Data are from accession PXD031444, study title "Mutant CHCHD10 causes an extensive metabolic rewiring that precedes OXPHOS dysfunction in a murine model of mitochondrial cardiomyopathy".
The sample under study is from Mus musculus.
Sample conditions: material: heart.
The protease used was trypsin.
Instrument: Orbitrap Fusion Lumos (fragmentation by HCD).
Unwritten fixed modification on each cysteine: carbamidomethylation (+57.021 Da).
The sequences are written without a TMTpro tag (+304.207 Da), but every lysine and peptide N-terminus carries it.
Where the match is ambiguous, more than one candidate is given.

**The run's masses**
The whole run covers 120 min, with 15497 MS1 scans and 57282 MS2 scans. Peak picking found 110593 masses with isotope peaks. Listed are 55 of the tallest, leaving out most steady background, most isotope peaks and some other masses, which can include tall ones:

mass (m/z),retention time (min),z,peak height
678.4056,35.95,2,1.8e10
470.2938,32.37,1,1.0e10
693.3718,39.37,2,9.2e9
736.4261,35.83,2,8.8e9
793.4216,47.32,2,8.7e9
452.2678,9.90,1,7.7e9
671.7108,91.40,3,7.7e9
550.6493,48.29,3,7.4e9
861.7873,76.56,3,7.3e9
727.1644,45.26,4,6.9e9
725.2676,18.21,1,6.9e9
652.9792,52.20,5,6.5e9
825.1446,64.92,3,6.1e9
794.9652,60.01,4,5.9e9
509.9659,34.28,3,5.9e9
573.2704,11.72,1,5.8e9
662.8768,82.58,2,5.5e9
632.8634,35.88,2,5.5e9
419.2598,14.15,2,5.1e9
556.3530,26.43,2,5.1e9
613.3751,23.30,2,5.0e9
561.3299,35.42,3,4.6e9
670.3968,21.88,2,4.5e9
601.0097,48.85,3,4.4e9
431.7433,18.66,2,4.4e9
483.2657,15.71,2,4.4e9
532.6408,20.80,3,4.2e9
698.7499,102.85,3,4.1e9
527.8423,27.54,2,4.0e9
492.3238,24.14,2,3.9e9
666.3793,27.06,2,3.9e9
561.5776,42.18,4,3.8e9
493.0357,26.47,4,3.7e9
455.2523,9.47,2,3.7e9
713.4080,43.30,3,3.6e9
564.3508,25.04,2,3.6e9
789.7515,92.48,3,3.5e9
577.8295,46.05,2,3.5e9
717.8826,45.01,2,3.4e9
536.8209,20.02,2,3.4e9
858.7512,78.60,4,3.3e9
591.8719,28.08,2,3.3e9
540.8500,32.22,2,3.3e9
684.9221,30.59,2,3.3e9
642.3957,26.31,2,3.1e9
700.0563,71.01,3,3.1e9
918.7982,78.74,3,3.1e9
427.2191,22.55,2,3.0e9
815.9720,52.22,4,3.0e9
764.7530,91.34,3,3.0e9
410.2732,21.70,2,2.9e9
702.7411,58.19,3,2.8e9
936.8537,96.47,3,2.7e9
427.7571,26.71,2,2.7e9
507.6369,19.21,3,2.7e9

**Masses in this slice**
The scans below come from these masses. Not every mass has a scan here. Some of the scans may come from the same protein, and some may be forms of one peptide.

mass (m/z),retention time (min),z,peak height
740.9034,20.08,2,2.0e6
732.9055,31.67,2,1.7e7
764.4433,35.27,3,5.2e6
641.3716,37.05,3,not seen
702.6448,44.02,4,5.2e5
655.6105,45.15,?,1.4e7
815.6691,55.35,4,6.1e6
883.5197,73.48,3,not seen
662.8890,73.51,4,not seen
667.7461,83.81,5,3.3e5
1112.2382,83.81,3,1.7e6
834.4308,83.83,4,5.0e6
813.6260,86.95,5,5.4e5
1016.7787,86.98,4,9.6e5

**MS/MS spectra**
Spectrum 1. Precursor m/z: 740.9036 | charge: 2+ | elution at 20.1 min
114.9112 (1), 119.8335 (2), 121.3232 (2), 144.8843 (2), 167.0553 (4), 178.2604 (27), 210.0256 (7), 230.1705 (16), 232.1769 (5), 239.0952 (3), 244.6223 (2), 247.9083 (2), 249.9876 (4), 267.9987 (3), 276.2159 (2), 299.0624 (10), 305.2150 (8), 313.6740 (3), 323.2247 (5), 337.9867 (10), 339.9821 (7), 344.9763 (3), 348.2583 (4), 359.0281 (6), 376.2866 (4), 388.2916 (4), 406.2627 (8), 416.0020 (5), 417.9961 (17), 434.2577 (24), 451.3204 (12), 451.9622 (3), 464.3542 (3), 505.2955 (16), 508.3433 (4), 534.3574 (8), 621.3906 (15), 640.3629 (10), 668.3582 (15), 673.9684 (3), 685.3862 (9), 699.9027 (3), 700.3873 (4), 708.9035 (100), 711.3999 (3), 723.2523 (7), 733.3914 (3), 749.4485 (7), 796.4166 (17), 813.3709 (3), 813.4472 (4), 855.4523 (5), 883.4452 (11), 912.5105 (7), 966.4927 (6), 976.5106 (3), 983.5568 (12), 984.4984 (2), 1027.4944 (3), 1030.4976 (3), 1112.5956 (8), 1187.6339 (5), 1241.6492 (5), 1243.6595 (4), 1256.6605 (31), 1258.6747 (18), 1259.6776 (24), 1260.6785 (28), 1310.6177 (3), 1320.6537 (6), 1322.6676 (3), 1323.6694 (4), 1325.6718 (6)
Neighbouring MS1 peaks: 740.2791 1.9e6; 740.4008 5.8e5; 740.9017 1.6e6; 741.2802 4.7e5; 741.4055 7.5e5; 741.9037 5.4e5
Peak identities: 451.3204 y1 | 685.3862 y3 | 813.4472 y4 | 976.5106 y5 | 434.2577 b1 | 505.2955 b2 | 668.3582 b3 | 796.4166 b4 | 883.4452 b5 | 534.3574 y2-CH4SO | 621.3906 y3-CH4SO | 749.4485 y4-CH4SO | 912.5105 y5-CH4SO | 966.4927 b6-CH4SO | 406.2627 a1 | 640.3629 a3 | 855.4523 a5 | 708.9035 precursor-CH4SO++ | 305.2150 tag ion
Assignment: EAYQSM(+15.99)K
Probability correct: 0.99

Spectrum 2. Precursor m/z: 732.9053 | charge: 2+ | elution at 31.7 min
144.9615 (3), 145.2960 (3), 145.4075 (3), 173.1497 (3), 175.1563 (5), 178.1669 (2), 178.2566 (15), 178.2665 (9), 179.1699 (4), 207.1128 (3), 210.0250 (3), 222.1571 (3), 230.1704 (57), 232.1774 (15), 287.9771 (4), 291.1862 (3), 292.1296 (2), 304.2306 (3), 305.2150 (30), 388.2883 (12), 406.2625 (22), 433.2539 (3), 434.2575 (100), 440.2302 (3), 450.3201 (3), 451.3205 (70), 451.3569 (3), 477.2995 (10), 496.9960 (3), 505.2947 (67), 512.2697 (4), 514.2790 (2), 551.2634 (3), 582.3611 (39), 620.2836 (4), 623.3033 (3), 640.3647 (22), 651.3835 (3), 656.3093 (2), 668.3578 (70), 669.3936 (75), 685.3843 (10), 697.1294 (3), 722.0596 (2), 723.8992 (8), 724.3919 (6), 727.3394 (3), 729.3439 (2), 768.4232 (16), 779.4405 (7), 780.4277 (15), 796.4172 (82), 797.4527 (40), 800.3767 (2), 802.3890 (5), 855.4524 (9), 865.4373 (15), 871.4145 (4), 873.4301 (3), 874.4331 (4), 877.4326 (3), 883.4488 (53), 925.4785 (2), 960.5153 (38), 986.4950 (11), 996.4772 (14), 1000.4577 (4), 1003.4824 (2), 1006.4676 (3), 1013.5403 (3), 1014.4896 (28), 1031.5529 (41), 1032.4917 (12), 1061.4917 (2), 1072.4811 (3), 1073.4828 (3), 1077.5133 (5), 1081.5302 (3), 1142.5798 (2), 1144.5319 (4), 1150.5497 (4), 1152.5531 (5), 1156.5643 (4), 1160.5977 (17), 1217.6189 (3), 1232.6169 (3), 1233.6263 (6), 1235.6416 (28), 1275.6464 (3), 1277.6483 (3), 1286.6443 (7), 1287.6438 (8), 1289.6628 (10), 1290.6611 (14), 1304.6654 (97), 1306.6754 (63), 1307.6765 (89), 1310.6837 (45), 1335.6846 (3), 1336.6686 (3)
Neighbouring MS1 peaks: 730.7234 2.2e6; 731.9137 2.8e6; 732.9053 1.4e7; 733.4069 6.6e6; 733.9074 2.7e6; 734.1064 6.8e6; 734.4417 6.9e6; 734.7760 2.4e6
Compared with scan 1, this peptide measures about 16.00 Da lighter. Recurring here: that scan's b1, b2, b3, b4, b5 and y1. Shifted by that mass: that scan's y3 to 669.3936, y4 to 797.4527, y5 to 960.5153.
Peak identities: 451.3205 y1 | 582.3611 y2 | 669.3936 y3 | 797.4527 y4 | 960.5153 y5 | 1031.5529 y6 | 434.2575 b1 | 505.2947 b2 | 668.3578 b3 | 796.4172 b4 | 883.4488 b5 | 1014.4896 b6 | 651.3835 y3-H2O | 779.4405 y4-H2O | 780.4277 y4-NH3 | 1013.5403 y6-H2O | 865.4373 b5-H2O | 996.4772 b6-H2O | 406.2625 a1 | 477.2995 a2 | 640.3647 a3 | 768.4232 a4 | 855.4524 a5 | 986.4950 a6 | 723.8992 precursor-H2O++ | 724.3919 precursor-NH3++ | 292.1296 YQ internal | 305.2150 tag ion
Assignment: EAYQSMK
Probability correct: 0.99

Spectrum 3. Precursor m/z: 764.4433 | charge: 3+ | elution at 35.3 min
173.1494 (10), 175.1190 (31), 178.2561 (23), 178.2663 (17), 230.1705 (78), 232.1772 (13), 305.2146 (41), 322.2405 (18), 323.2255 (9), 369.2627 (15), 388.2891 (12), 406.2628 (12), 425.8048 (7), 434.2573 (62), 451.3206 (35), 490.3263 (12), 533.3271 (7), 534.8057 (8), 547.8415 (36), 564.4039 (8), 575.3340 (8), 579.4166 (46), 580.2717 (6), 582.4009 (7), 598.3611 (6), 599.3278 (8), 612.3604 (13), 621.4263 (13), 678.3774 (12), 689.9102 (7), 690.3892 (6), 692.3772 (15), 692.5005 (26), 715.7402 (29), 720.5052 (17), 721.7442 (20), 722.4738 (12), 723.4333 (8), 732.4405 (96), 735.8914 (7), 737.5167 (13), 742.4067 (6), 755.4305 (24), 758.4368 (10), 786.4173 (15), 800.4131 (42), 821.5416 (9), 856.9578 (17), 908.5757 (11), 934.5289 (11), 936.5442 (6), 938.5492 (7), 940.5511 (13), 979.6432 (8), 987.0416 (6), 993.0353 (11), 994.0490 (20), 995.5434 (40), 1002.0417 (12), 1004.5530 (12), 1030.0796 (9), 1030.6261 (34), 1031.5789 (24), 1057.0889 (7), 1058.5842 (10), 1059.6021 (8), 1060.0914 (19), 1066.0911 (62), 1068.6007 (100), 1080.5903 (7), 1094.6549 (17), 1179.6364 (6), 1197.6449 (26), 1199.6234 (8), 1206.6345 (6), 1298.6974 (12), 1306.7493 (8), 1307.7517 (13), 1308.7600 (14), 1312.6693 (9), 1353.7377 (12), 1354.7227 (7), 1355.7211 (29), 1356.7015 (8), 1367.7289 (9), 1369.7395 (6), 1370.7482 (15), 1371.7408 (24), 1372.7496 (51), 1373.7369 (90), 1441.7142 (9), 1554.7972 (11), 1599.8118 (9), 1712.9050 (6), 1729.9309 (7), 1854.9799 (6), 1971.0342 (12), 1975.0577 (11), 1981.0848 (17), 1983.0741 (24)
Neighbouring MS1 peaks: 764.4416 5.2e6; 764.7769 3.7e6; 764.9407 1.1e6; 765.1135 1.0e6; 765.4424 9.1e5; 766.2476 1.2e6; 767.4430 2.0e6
Peak identities: 451.3206 y1 | 1068.6007 y7 | 534.8057 y7++ | 1441.7142 y11 | 1554.7972 y12 | 737.5167 b1 | 369.2627 b1++ | 425.8048 b2++ | 612.3604 b6++ | 755.4305 b9++ | 758.4368 precursor-H2O+++ | 305.2146 tag ion
Assignment: KLNSGDASQPSFK
Probability correct: 0.85

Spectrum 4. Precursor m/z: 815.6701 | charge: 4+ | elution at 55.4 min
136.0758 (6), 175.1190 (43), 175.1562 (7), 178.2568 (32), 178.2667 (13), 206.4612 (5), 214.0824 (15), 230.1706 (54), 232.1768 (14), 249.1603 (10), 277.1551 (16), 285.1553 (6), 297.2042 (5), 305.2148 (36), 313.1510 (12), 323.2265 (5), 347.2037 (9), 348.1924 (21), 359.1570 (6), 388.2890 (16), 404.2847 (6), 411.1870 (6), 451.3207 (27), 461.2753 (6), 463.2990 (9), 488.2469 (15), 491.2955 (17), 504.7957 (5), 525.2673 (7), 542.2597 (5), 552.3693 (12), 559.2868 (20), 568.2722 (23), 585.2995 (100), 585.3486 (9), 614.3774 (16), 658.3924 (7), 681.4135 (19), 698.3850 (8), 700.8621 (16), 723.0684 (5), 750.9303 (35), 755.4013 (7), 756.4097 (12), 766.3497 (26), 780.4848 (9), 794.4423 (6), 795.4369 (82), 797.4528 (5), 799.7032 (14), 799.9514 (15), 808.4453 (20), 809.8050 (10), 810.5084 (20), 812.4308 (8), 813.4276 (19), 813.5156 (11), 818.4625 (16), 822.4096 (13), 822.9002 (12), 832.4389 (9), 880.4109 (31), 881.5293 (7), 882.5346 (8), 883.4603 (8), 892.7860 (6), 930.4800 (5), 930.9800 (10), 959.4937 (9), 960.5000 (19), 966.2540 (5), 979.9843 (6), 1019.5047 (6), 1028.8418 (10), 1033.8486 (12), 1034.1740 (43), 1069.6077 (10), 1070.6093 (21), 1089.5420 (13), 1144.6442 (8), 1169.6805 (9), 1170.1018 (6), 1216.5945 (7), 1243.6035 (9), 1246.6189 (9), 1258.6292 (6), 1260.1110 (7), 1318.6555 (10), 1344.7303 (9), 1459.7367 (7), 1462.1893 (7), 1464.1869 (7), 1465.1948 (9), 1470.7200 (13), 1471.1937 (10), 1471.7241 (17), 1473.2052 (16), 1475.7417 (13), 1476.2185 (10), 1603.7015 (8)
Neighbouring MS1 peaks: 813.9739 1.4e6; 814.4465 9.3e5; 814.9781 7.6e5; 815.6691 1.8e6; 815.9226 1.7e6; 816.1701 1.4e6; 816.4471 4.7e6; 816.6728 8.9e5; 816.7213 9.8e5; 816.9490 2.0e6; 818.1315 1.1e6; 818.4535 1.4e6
Peak identities: 175.1190 y1 | 488.2469 y4 | 585.2995 y5 | 698.3850 y6 | 795.4369 y7 | 614.3774 y8++ | 750.9303 y10++ | 808.4453 y11++ | 930.4800 y13++ | 491.2955 b1 | 766.3497 b3 | 700.8621 b6++ | 822.9002 b8++ | 880.4109 b9++ | 822.4096 b12+++ | 568.2722 y5-NH3 | 463.2990 a1 | 411.1870 PPSE internal | 305.2148 tag ion | 930.9800 y13++ 13C
Assignment: WCDKSDEDDWSKPLPPSER
Probability correct: 0.99

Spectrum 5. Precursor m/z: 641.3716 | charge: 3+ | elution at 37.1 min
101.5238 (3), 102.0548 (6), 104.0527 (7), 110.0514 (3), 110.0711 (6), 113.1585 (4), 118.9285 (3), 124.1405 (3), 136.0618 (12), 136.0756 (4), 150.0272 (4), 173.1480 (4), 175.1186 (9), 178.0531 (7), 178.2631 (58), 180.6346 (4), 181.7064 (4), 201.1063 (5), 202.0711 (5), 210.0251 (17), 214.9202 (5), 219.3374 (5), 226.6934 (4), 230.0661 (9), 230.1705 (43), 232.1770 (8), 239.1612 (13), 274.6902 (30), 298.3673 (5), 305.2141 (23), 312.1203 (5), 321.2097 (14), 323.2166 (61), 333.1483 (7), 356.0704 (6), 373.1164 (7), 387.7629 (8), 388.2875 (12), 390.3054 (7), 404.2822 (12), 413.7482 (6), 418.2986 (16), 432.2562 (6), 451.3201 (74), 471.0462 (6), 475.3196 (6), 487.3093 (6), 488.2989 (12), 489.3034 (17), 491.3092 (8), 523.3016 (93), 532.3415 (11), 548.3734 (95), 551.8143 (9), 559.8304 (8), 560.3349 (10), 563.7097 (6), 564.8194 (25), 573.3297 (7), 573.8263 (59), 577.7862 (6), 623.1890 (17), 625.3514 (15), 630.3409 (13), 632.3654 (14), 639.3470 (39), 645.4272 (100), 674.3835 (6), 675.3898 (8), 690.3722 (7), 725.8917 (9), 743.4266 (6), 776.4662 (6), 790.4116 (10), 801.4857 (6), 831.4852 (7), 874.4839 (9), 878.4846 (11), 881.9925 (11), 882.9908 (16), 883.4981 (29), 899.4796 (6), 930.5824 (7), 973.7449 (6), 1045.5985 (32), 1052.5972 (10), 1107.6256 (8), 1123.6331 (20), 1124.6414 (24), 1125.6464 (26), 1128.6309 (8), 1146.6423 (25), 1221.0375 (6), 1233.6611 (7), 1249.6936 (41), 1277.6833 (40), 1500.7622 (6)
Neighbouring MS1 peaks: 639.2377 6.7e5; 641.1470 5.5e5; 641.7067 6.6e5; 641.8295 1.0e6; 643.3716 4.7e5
Peak identities: 451.3201 y1 | 548.3734 y2 | 274.6902 y2++ | 645.4272 y3 | 323.2166 y3++ | 776.4662 y4 | 1045.5985 b6 | 523.3016 b6++ | 1146.6423 b7 | 573.8263 b7++ | 1277.6833 b8 | 639.3470 b8++ | 1128.6309 b7-H2O | 564.8194 b7-H2O++ | 630.3409 b8-H2O++ | 1249.6936 a8 | 102.0548 immonium E | 104.0527 immonium M | 305.2141 tag ion
Assignment: RIVEQDTMPPK
Probability correct: 0.98

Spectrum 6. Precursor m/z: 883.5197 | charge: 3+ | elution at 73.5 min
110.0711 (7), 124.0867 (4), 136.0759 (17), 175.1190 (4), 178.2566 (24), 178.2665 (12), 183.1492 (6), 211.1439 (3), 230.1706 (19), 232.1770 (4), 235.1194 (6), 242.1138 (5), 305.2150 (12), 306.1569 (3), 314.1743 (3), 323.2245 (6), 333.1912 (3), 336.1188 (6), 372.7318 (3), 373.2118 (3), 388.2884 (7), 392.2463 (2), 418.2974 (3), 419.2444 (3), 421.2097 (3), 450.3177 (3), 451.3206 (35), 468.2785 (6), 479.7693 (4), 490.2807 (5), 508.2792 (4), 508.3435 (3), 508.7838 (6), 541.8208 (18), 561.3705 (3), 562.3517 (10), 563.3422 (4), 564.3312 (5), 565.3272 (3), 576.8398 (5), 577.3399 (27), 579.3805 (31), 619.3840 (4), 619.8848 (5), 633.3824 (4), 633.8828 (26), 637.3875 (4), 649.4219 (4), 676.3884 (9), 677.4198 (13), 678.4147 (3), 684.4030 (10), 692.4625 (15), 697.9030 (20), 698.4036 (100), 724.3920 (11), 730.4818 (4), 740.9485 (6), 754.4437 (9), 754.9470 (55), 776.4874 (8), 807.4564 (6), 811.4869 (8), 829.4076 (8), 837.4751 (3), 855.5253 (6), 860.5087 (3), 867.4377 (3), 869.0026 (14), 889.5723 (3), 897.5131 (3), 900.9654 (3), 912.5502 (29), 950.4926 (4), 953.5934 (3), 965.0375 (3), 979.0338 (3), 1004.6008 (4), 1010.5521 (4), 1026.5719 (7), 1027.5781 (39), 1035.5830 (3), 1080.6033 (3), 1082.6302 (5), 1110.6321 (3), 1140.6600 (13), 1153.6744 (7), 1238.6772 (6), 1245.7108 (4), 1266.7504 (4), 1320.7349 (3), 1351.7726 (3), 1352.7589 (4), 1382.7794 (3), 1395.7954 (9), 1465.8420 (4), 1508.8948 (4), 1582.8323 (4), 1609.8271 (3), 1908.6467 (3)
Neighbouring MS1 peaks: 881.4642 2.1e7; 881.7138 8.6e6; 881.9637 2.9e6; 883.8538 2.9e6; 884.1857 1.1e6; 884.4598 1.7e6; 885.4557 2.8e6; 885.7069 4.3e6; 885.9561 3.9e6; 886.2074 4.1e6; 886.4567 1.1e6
Peak identities: 451.3206 y1 | 579.3805 y2 | 692.4625 y3 | 855.5253 y4 | 912.5502 y5 | 1027.5781 y6 | 1140.6600 y7 | 1382.7794 y9 | 392.2463 b1 | 953.5934 b3 | 1082.6302 b4 | 541.8208 b4++ | 1153.6744 b5 | 577.3399 b5++ | 1266.7504 b6 | 633.8828 b6++ | 1395.7954 b7 | 698.4036 b7++ | 1508.8948 b8 | 754.9470 b8++ | 811.4869 b9++ | 869.0026 b10++ | 897.5131 b11++ | 979.0338 b12++ | 1035.5830 b13++ | 561.3705 y2-H2O | 562.3517 y2-NH3 | 1010.5521 y6-NH3 | 1026.5719 b13-H2O++ | 314.1743 EAL internal | 336.1188 N(+0.98)GY internal | 136.0759 immonium Y | 305.2150 tag ion
Assignment: SKEEALELIN(+0.98)GYIQK
Probability correct: 0.99

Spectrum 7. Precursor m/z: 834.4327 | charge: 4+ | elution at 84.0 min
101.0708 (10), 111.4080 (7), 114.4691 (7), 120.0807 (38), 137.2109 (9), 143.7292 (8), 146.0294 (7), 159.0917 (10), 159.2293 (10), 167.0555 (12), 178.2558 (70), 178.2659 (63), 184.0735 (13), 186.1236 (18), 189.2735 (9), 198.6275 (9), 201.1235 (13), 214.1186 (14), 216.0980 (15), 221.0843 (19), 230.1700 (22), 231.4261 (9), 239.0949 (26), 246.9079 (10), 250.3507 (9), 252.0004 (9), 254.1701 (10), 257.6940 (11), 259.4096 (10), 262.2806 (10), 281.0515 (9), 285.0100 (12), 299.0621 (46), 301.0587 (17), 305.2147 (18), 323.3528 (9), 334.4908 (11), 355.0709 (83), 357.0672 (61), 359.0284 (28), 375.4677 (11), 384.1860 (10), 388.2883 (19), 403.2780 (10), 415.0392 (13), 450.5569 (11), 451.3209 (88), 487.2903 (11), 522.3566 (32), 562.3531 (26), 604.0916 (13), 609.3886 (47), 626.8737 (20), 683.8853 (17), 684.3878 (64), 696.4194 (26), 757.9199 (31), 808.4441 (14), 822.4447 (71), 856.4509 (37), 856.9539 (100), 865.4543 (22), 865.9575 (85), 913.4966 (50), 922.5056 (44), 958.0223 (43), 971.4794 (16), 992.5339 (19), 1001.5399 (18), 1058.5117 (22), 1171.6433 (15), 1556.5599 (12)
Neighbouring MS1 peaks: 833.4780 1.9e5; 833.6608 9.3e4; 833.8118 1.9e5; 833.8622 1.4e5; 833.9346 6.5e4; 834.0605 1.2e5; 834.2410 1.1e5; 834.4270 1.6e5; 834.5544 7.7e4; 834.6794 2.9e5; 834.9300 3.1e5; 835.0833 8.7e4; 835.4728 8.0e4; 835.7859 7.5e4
Peak identities: 451.3209 y1 | 522.3566 y2 | 609.3886 y3 | 696.4194 y4 | 856.4509 y5 | 971.4794 y6 | 1058.5117 y7 | 562.3531 b5++ | 626.8737 b6++ | 684.3878 b7++ | 757.9199 b8++ | 822.4447 b9++ | 865.9575 b10++ | 922.5056 b11++ | 958.0223 b12++ | 1001.5399 b13++ | 856.9539 b10-H2O++ | 913.4966 b11-H2O++ | 992.5339 b13-H2O++ | 201.1235 SL internal | 216.0980 SQ internal | 101.0708 immonium Q | 120.0807 immonium F | 305.2147 tag ion
Assignment: IKSGEEDFESLASQFSDCSSAK
Probability correct: 0.99

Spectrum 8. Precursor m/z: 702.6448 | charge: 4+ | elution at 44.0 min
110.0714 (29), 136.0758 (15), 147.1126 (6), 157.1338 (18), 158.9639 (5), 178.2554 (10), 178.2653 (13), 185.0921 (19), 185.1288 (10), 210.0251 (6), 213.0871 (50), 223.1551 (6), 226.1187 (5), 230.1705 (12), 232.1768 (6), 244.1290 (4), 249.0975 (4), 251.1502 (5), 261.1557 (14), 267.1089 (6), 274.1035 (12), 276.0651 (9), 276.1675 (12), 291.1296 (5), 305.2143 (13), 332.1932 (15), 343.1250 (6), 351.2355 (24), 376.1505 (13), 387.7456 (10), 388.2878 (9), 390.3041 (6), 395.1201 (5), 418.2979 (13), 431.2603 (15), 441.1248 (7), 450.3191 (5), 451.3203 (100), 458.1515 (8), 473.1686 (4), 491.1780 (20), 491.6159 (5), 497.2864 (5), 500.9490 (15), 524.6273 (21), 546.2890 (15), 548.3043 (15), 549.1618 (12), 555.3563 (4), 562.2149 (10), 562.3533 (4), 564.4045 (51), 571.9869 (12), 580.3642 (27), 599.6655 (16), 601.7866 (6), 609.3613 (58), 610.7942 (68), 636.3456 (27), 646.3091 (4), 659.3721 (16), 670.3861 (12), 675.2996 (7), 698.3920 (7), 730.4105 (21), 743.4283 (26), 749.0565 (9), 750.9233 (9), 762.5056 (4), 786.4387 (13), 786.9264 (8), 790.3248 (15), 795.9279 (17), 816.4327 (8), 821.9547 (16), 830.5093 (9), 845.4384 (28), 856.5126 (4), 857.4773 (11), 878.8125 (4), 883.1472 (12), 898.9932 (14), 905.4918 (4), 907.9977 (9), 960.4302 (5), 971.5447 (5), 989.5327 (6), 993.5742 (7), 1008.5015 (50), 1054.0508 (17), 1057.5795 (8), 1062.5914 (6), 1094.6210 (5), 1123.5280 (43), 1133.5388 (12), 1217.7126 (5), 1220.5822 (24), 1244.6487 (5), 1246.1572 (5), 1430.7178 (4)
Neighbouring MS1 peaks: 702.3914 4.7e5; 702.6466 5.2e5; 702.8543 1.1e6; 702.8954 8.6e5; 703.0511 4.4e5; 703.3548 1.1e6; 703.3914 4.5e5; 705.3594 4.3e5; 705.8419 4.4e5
Peak identities: 451.3203 y1 | 564.4045 y2 | 351.2355 y3++ | 830.5093 y4 | 993.5742 y5 | 497.2864 y5++ | 1094.6210 y6 | 795.9279 y12++ | 418.2979 b1 | 555.3563 b2 | 670.3861 b3 | 1217.7126 b5 | 609.3613 b5++ | 750.9233 b8++ | 500.9490 b8+++ | 786.4387 b9++ | 524.6273 b9+++ | 821.9547 b10++ | 548.3043 b10+++ | 857.4773 b11++ | 571.9869 b11+++ | 907.9977 b12++ | 989.5327 b13++ | 1054.0508 b14++ | 786.9264 y12-H2O++ | 898.9932 b12-H2O++ | 390.3041 a1 | 698.3920 precursor-NH3++++ | 226.1187 AAT-H2O internal | 244.1290 AAT internal | 110.0714 immonium H | 136.0758 immonium Y | 305.2143 tag ion
Assignment: LHDKDPGEAAATYEHIK
Probability correct: 0.99

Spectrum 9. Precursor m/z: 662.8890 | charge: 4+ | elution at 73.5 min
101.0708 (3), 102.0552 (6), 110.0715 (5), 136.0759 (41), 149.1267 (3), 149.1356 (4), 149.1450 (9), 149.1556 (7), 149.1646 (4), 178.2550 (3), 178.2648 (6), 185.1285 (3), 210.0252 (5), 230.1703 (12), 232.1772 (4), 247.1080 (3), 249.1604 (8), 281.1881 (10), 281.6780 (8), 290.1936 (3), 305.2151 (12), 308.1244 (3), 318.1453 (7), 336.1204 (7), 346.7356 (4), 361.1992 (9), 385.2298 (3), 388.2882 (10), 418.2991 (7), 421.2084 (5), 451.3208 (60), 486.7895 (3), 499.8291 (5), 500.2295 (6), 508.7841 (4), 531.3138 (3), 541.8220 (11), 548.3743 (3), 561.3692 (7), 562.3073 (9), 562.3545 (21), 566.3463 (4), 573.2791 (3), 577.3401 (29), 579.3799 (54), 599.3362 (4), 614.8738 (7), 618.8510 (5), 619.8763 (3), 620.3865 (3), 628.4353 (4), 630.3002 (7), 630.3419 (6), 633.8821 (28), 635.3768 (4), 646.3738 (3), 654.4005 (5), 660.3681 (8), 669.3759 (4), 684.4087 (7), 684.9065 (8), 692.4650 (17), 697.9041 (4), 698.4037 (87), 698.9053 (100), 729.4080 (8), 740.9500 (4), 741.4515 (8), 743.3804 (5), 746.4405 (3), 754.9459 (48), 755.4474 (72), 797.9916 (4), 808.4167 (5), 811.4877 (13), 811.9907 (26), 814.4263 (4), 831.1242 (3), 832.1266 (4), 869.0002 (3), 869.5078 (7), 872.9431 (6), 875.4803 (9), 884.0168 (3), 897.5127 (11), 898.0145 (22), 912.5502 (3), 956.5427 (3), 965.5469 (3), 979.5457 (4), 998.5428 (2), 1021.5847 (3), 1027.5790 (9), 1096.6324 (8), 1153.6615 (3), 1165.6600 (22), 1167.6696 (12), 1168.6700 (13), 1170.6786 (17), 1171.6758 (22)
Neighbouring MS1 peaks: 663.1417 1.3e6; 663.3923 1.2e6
Same neutral mass as scan 6, in a different charge state and at about the same time. Shared peaks include scan 6's b9++, b10++, b11++, y1, y2, y3, y5 and y6.
Peak identities: 451.3208 y1 | 579.3799 y2 | 290.1936 y2++ | 692.4650 y3 | 346.7356 y3++ | 912.5502 y5 | 1027.5790 y6 | 541.8220 b4++ | 577.3401 b5++ | 633.8821 b6++ | 698.4037 b7++ | 754.9459 b8++ | 811.4877 b9++ | 869.0002 b10++ | 897.5127 b11++ | 561.3692 y2-H2O | 562.3545 y2-NH3 | 281.6780 y2-NH3++ | 185.1285 AL internal | 336.1204 N(+0.98)GY internal | 101.0708 immonium Q | 102.0552 immonium E | 136.0759 immonium Y | 305.2151 tag ion | 698.9053 b7++ 13C | 755.4474 b8++ 13C | 811.9907 b9++ 13C | 898.0145 b11++ 13C
Assignment: SKEEALELIN(+0.98)GYIQK
Probability correct: 0.99

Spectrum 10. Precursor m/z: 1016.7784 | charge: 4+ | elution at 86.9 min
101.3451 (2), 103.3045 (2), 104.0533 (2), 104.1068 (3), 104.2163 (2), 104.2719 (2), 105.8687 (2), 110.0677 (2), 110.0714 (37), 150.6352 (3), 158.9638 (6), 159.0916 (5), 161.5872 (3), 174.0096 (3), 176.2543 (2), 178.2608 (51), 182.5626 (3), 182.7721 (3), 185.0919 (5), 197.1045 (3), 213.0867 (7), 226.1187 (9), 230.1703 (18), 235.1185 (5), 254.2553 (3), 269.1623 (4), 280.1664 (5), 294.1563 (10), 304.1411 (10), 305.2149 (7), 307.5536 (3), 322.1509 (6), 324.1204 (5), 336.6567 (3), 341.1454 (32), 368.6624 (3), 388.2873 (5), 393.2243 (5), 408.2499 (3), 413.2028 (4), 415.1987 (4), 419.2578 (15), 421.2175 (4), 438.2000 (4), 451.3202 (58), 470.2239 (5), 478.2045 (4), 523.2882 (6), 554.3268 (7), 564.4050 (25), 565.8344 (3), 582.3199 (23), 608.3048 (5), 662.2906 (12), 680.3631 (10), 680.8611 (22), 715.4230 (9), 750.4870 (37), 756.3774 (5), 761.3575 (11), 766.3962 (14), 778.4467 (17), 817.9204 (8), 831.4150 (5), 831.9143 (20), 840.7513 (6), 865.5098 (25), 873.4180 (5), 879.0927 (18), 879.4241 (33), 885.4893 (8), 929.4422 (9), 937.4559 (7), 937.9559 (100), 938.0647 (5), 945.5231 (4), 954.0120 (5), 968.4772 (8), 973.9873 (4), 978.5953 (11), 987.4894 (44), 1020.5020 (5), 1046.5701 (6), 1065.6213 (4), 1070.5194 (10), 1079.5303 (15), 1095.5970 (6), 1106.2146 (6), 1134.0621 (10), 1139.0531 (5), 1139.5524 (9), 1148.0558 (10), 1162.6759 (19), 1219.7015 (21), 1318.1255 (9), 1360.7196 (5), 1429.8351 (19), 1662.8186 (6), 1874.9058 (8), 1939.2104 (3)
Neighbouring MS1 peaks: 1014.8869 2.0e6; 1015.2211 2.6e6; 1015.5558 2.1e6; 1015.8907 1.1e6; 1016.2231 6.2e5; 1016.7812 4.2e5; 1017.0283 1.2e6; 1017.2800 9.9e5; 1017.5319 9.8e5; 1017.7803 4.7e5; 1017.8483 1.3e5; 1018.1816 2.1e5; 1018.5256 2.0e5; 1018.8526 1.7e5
Peak identities: 451.3202 y1 | 564.4050 y2 | 750.4870 y3 | 865.5098 y4 | 978.5953 y5 | 1065.6213 y6 | 1162.6759 y7 | 1219.7015 y8 | 1429.8351 y10 | 715.4230 y10++ | 885.4893 y13++ | 954.0120 y14++ | 1095.5970 y17++ | 419.2578 b1 | 582.3199 b2 | 778.4467 b4 | 565.8344 b7++ | 1360.7196 b9 | 680.8611 b9++ | 766.3962 b11++ | 1662.8186 b12 | 831.9143 b12++ | 1874.9058 b14 | 937.9559 b14++ | 987.4894 b15++ | 1079.5303 b17++ | 1148.0558 b18++ | 840.7513 b20+++ | 1318.1255 b21++ | 879.0927 b21+++ | 929.4422 b14-NH3++ | 1070.5194 b17-H2O++ | 1139.0531 b18-H2O++ | 1139.5524 b18-NH3++ | 554.3268 a2 | 185.0919 PS internal | 213.0867 PD internal | 226.1187 PQ internal | 235.1185 HP internal | 304.1411 PSH-H2O internal | 322.1509 PSH internal | 341.1454 PQD internal | 413.2028 PSLD internal | 415.1987 LDW internal | 421.2175 VPSH internal | 438.2000 PQDP internal | 478.2045 HPQD internal | 608.3048 PQDPLG internal | 662.2906 PSHPQD internal | 104.0533 immonium M | 110.0714 immonium H | 159.0916 immonium W | 305.2149 tag ion | 879.4241 b21+++ 13C
Assignment: NYPVPVRDDGNMPDVPSHPQDPLGPSLDWLK
Probability correct: 0.99

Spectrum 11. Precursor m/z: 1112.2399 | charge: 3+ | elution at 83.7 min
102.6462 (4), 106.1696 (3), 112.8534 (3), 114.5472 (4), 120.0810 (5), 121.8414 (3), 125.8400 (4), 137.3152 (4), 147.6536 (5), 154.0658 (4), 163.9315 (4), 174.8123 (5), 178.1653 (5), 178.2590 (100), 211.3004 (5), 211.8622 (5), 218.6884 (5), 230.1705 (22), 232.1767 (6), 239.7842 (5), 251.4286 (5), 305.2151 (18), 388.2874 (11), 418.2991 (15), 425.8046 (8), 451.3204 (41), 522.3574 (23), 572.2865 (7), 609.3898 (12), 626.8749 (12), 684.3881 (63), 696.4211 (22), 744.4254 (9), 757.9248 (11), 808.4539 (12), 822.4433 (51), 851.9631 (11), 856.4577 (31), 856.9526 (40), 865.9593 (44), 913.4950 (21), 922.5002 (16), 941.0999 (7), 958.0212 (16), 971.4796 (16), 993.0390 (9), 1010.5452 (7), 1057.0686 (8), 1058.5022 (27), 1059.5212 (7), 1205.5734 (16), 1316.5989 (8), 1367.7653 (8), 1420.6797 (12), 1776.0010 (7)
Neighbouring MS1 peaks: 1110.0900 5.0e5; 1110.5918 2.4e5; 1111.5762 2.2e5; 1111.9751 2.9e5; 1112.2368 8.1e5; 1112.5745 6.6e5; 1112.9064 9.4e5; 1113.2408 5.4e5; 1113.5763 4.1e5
The same neutral mass as scan 7, in a different charge state and at about the same time. Recurring here: that scan's b12++, y1, y2, y3, y4, y5, y6 and y7.
Peak identities: 451.3204 y1 | 522.3574 y2 | 609.3898 y3 | 696.4211 y4 | 856.4577 y5 | 971.4796 y6 | 1058.5022 y7 | 1205.5734 y8 | 1420.6797 y10 | 418.2991 b1 | 425.8046 b2++ | 626.8749 b6++ | 1367.7653 b7 | 684.3881 b7++ | 757.9248 b8++ | 822.4433 b9++ | 865.9593 b10++ | 922.5002 b11++ | 958.0212 b12++ | 856.9526 b10-H2O++ | 913.4950 b11-H2O++ | 120.0810 immonium F | 305.2151 tag ion
Assignment: IKSGEEDFESLASQFSDCSSAK
Probability correct: 0.99

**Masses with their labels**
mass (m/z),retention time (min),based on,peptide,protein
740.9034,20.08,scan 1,EAYQSM(+15.99)K,Dhrs11
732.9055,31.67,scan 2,EAYQSMK,Dhrs11
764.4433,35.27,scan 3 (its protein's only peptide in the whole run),KLNSGDASQPSFK,Trmo (rests on one peptide)
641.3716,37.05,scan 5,RIVEQDTMPPK,Ddx3x (or a close relative)
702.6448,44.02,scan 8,LHDKDPGEAAATYEHIK,Dhrs11
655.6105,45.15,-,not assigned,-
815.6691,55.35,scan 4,WCDKSDEDDWSKPLPPSER,Ddx3x
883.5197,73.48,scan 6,SKEEALELIN(+0.98)GYIQK,Pin1
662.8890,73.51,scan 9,SKEEALELIN(+0.98)GYIQK,Pin1
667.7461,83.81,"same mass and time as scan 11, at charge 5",IKSGEEDFESLASQFSDCSSAK,Pin1
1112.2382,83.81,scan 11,IKSGEEDFESLASQFSDCSSAK,Pin1
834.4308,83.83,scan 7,IKSGEEDFESLASQFSDCSSAK,Pin1
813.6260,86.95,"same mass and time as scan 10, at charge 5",NYPVPVRDDGNMPDVPSHPQDPLGPSLDWLK,Ndufa3
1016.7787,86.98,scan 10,NYPVPVRDDGNMPDVPSHPQDPLGPSLDWLK,Ndufa3

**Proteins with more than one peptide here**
- Scans 1, 2 and 8: 2 peptides of Dehydrogenase/reductase SDR family member 11 (Dhrs11, Q3U0B3). These scans cover residues 131-137 and 209-225 of its 260 residues.
- Scans 4 and 5: 2 peptides of ATP-dependent RNA helicase DDX3X (Ddx3x, Q62167). These scans cover residues 127-145 and 363-373 of its 662 residues. 1 of the peptides could also come from a close relative.
- Scans 6, 7, 9 and 11: 2 peptides of Peptidyl-prolyl cis-trans isomerase NIMA-interacting 1 (Pin1, Q9QUR7). These scans cover residues 83-119 of its 165 residues.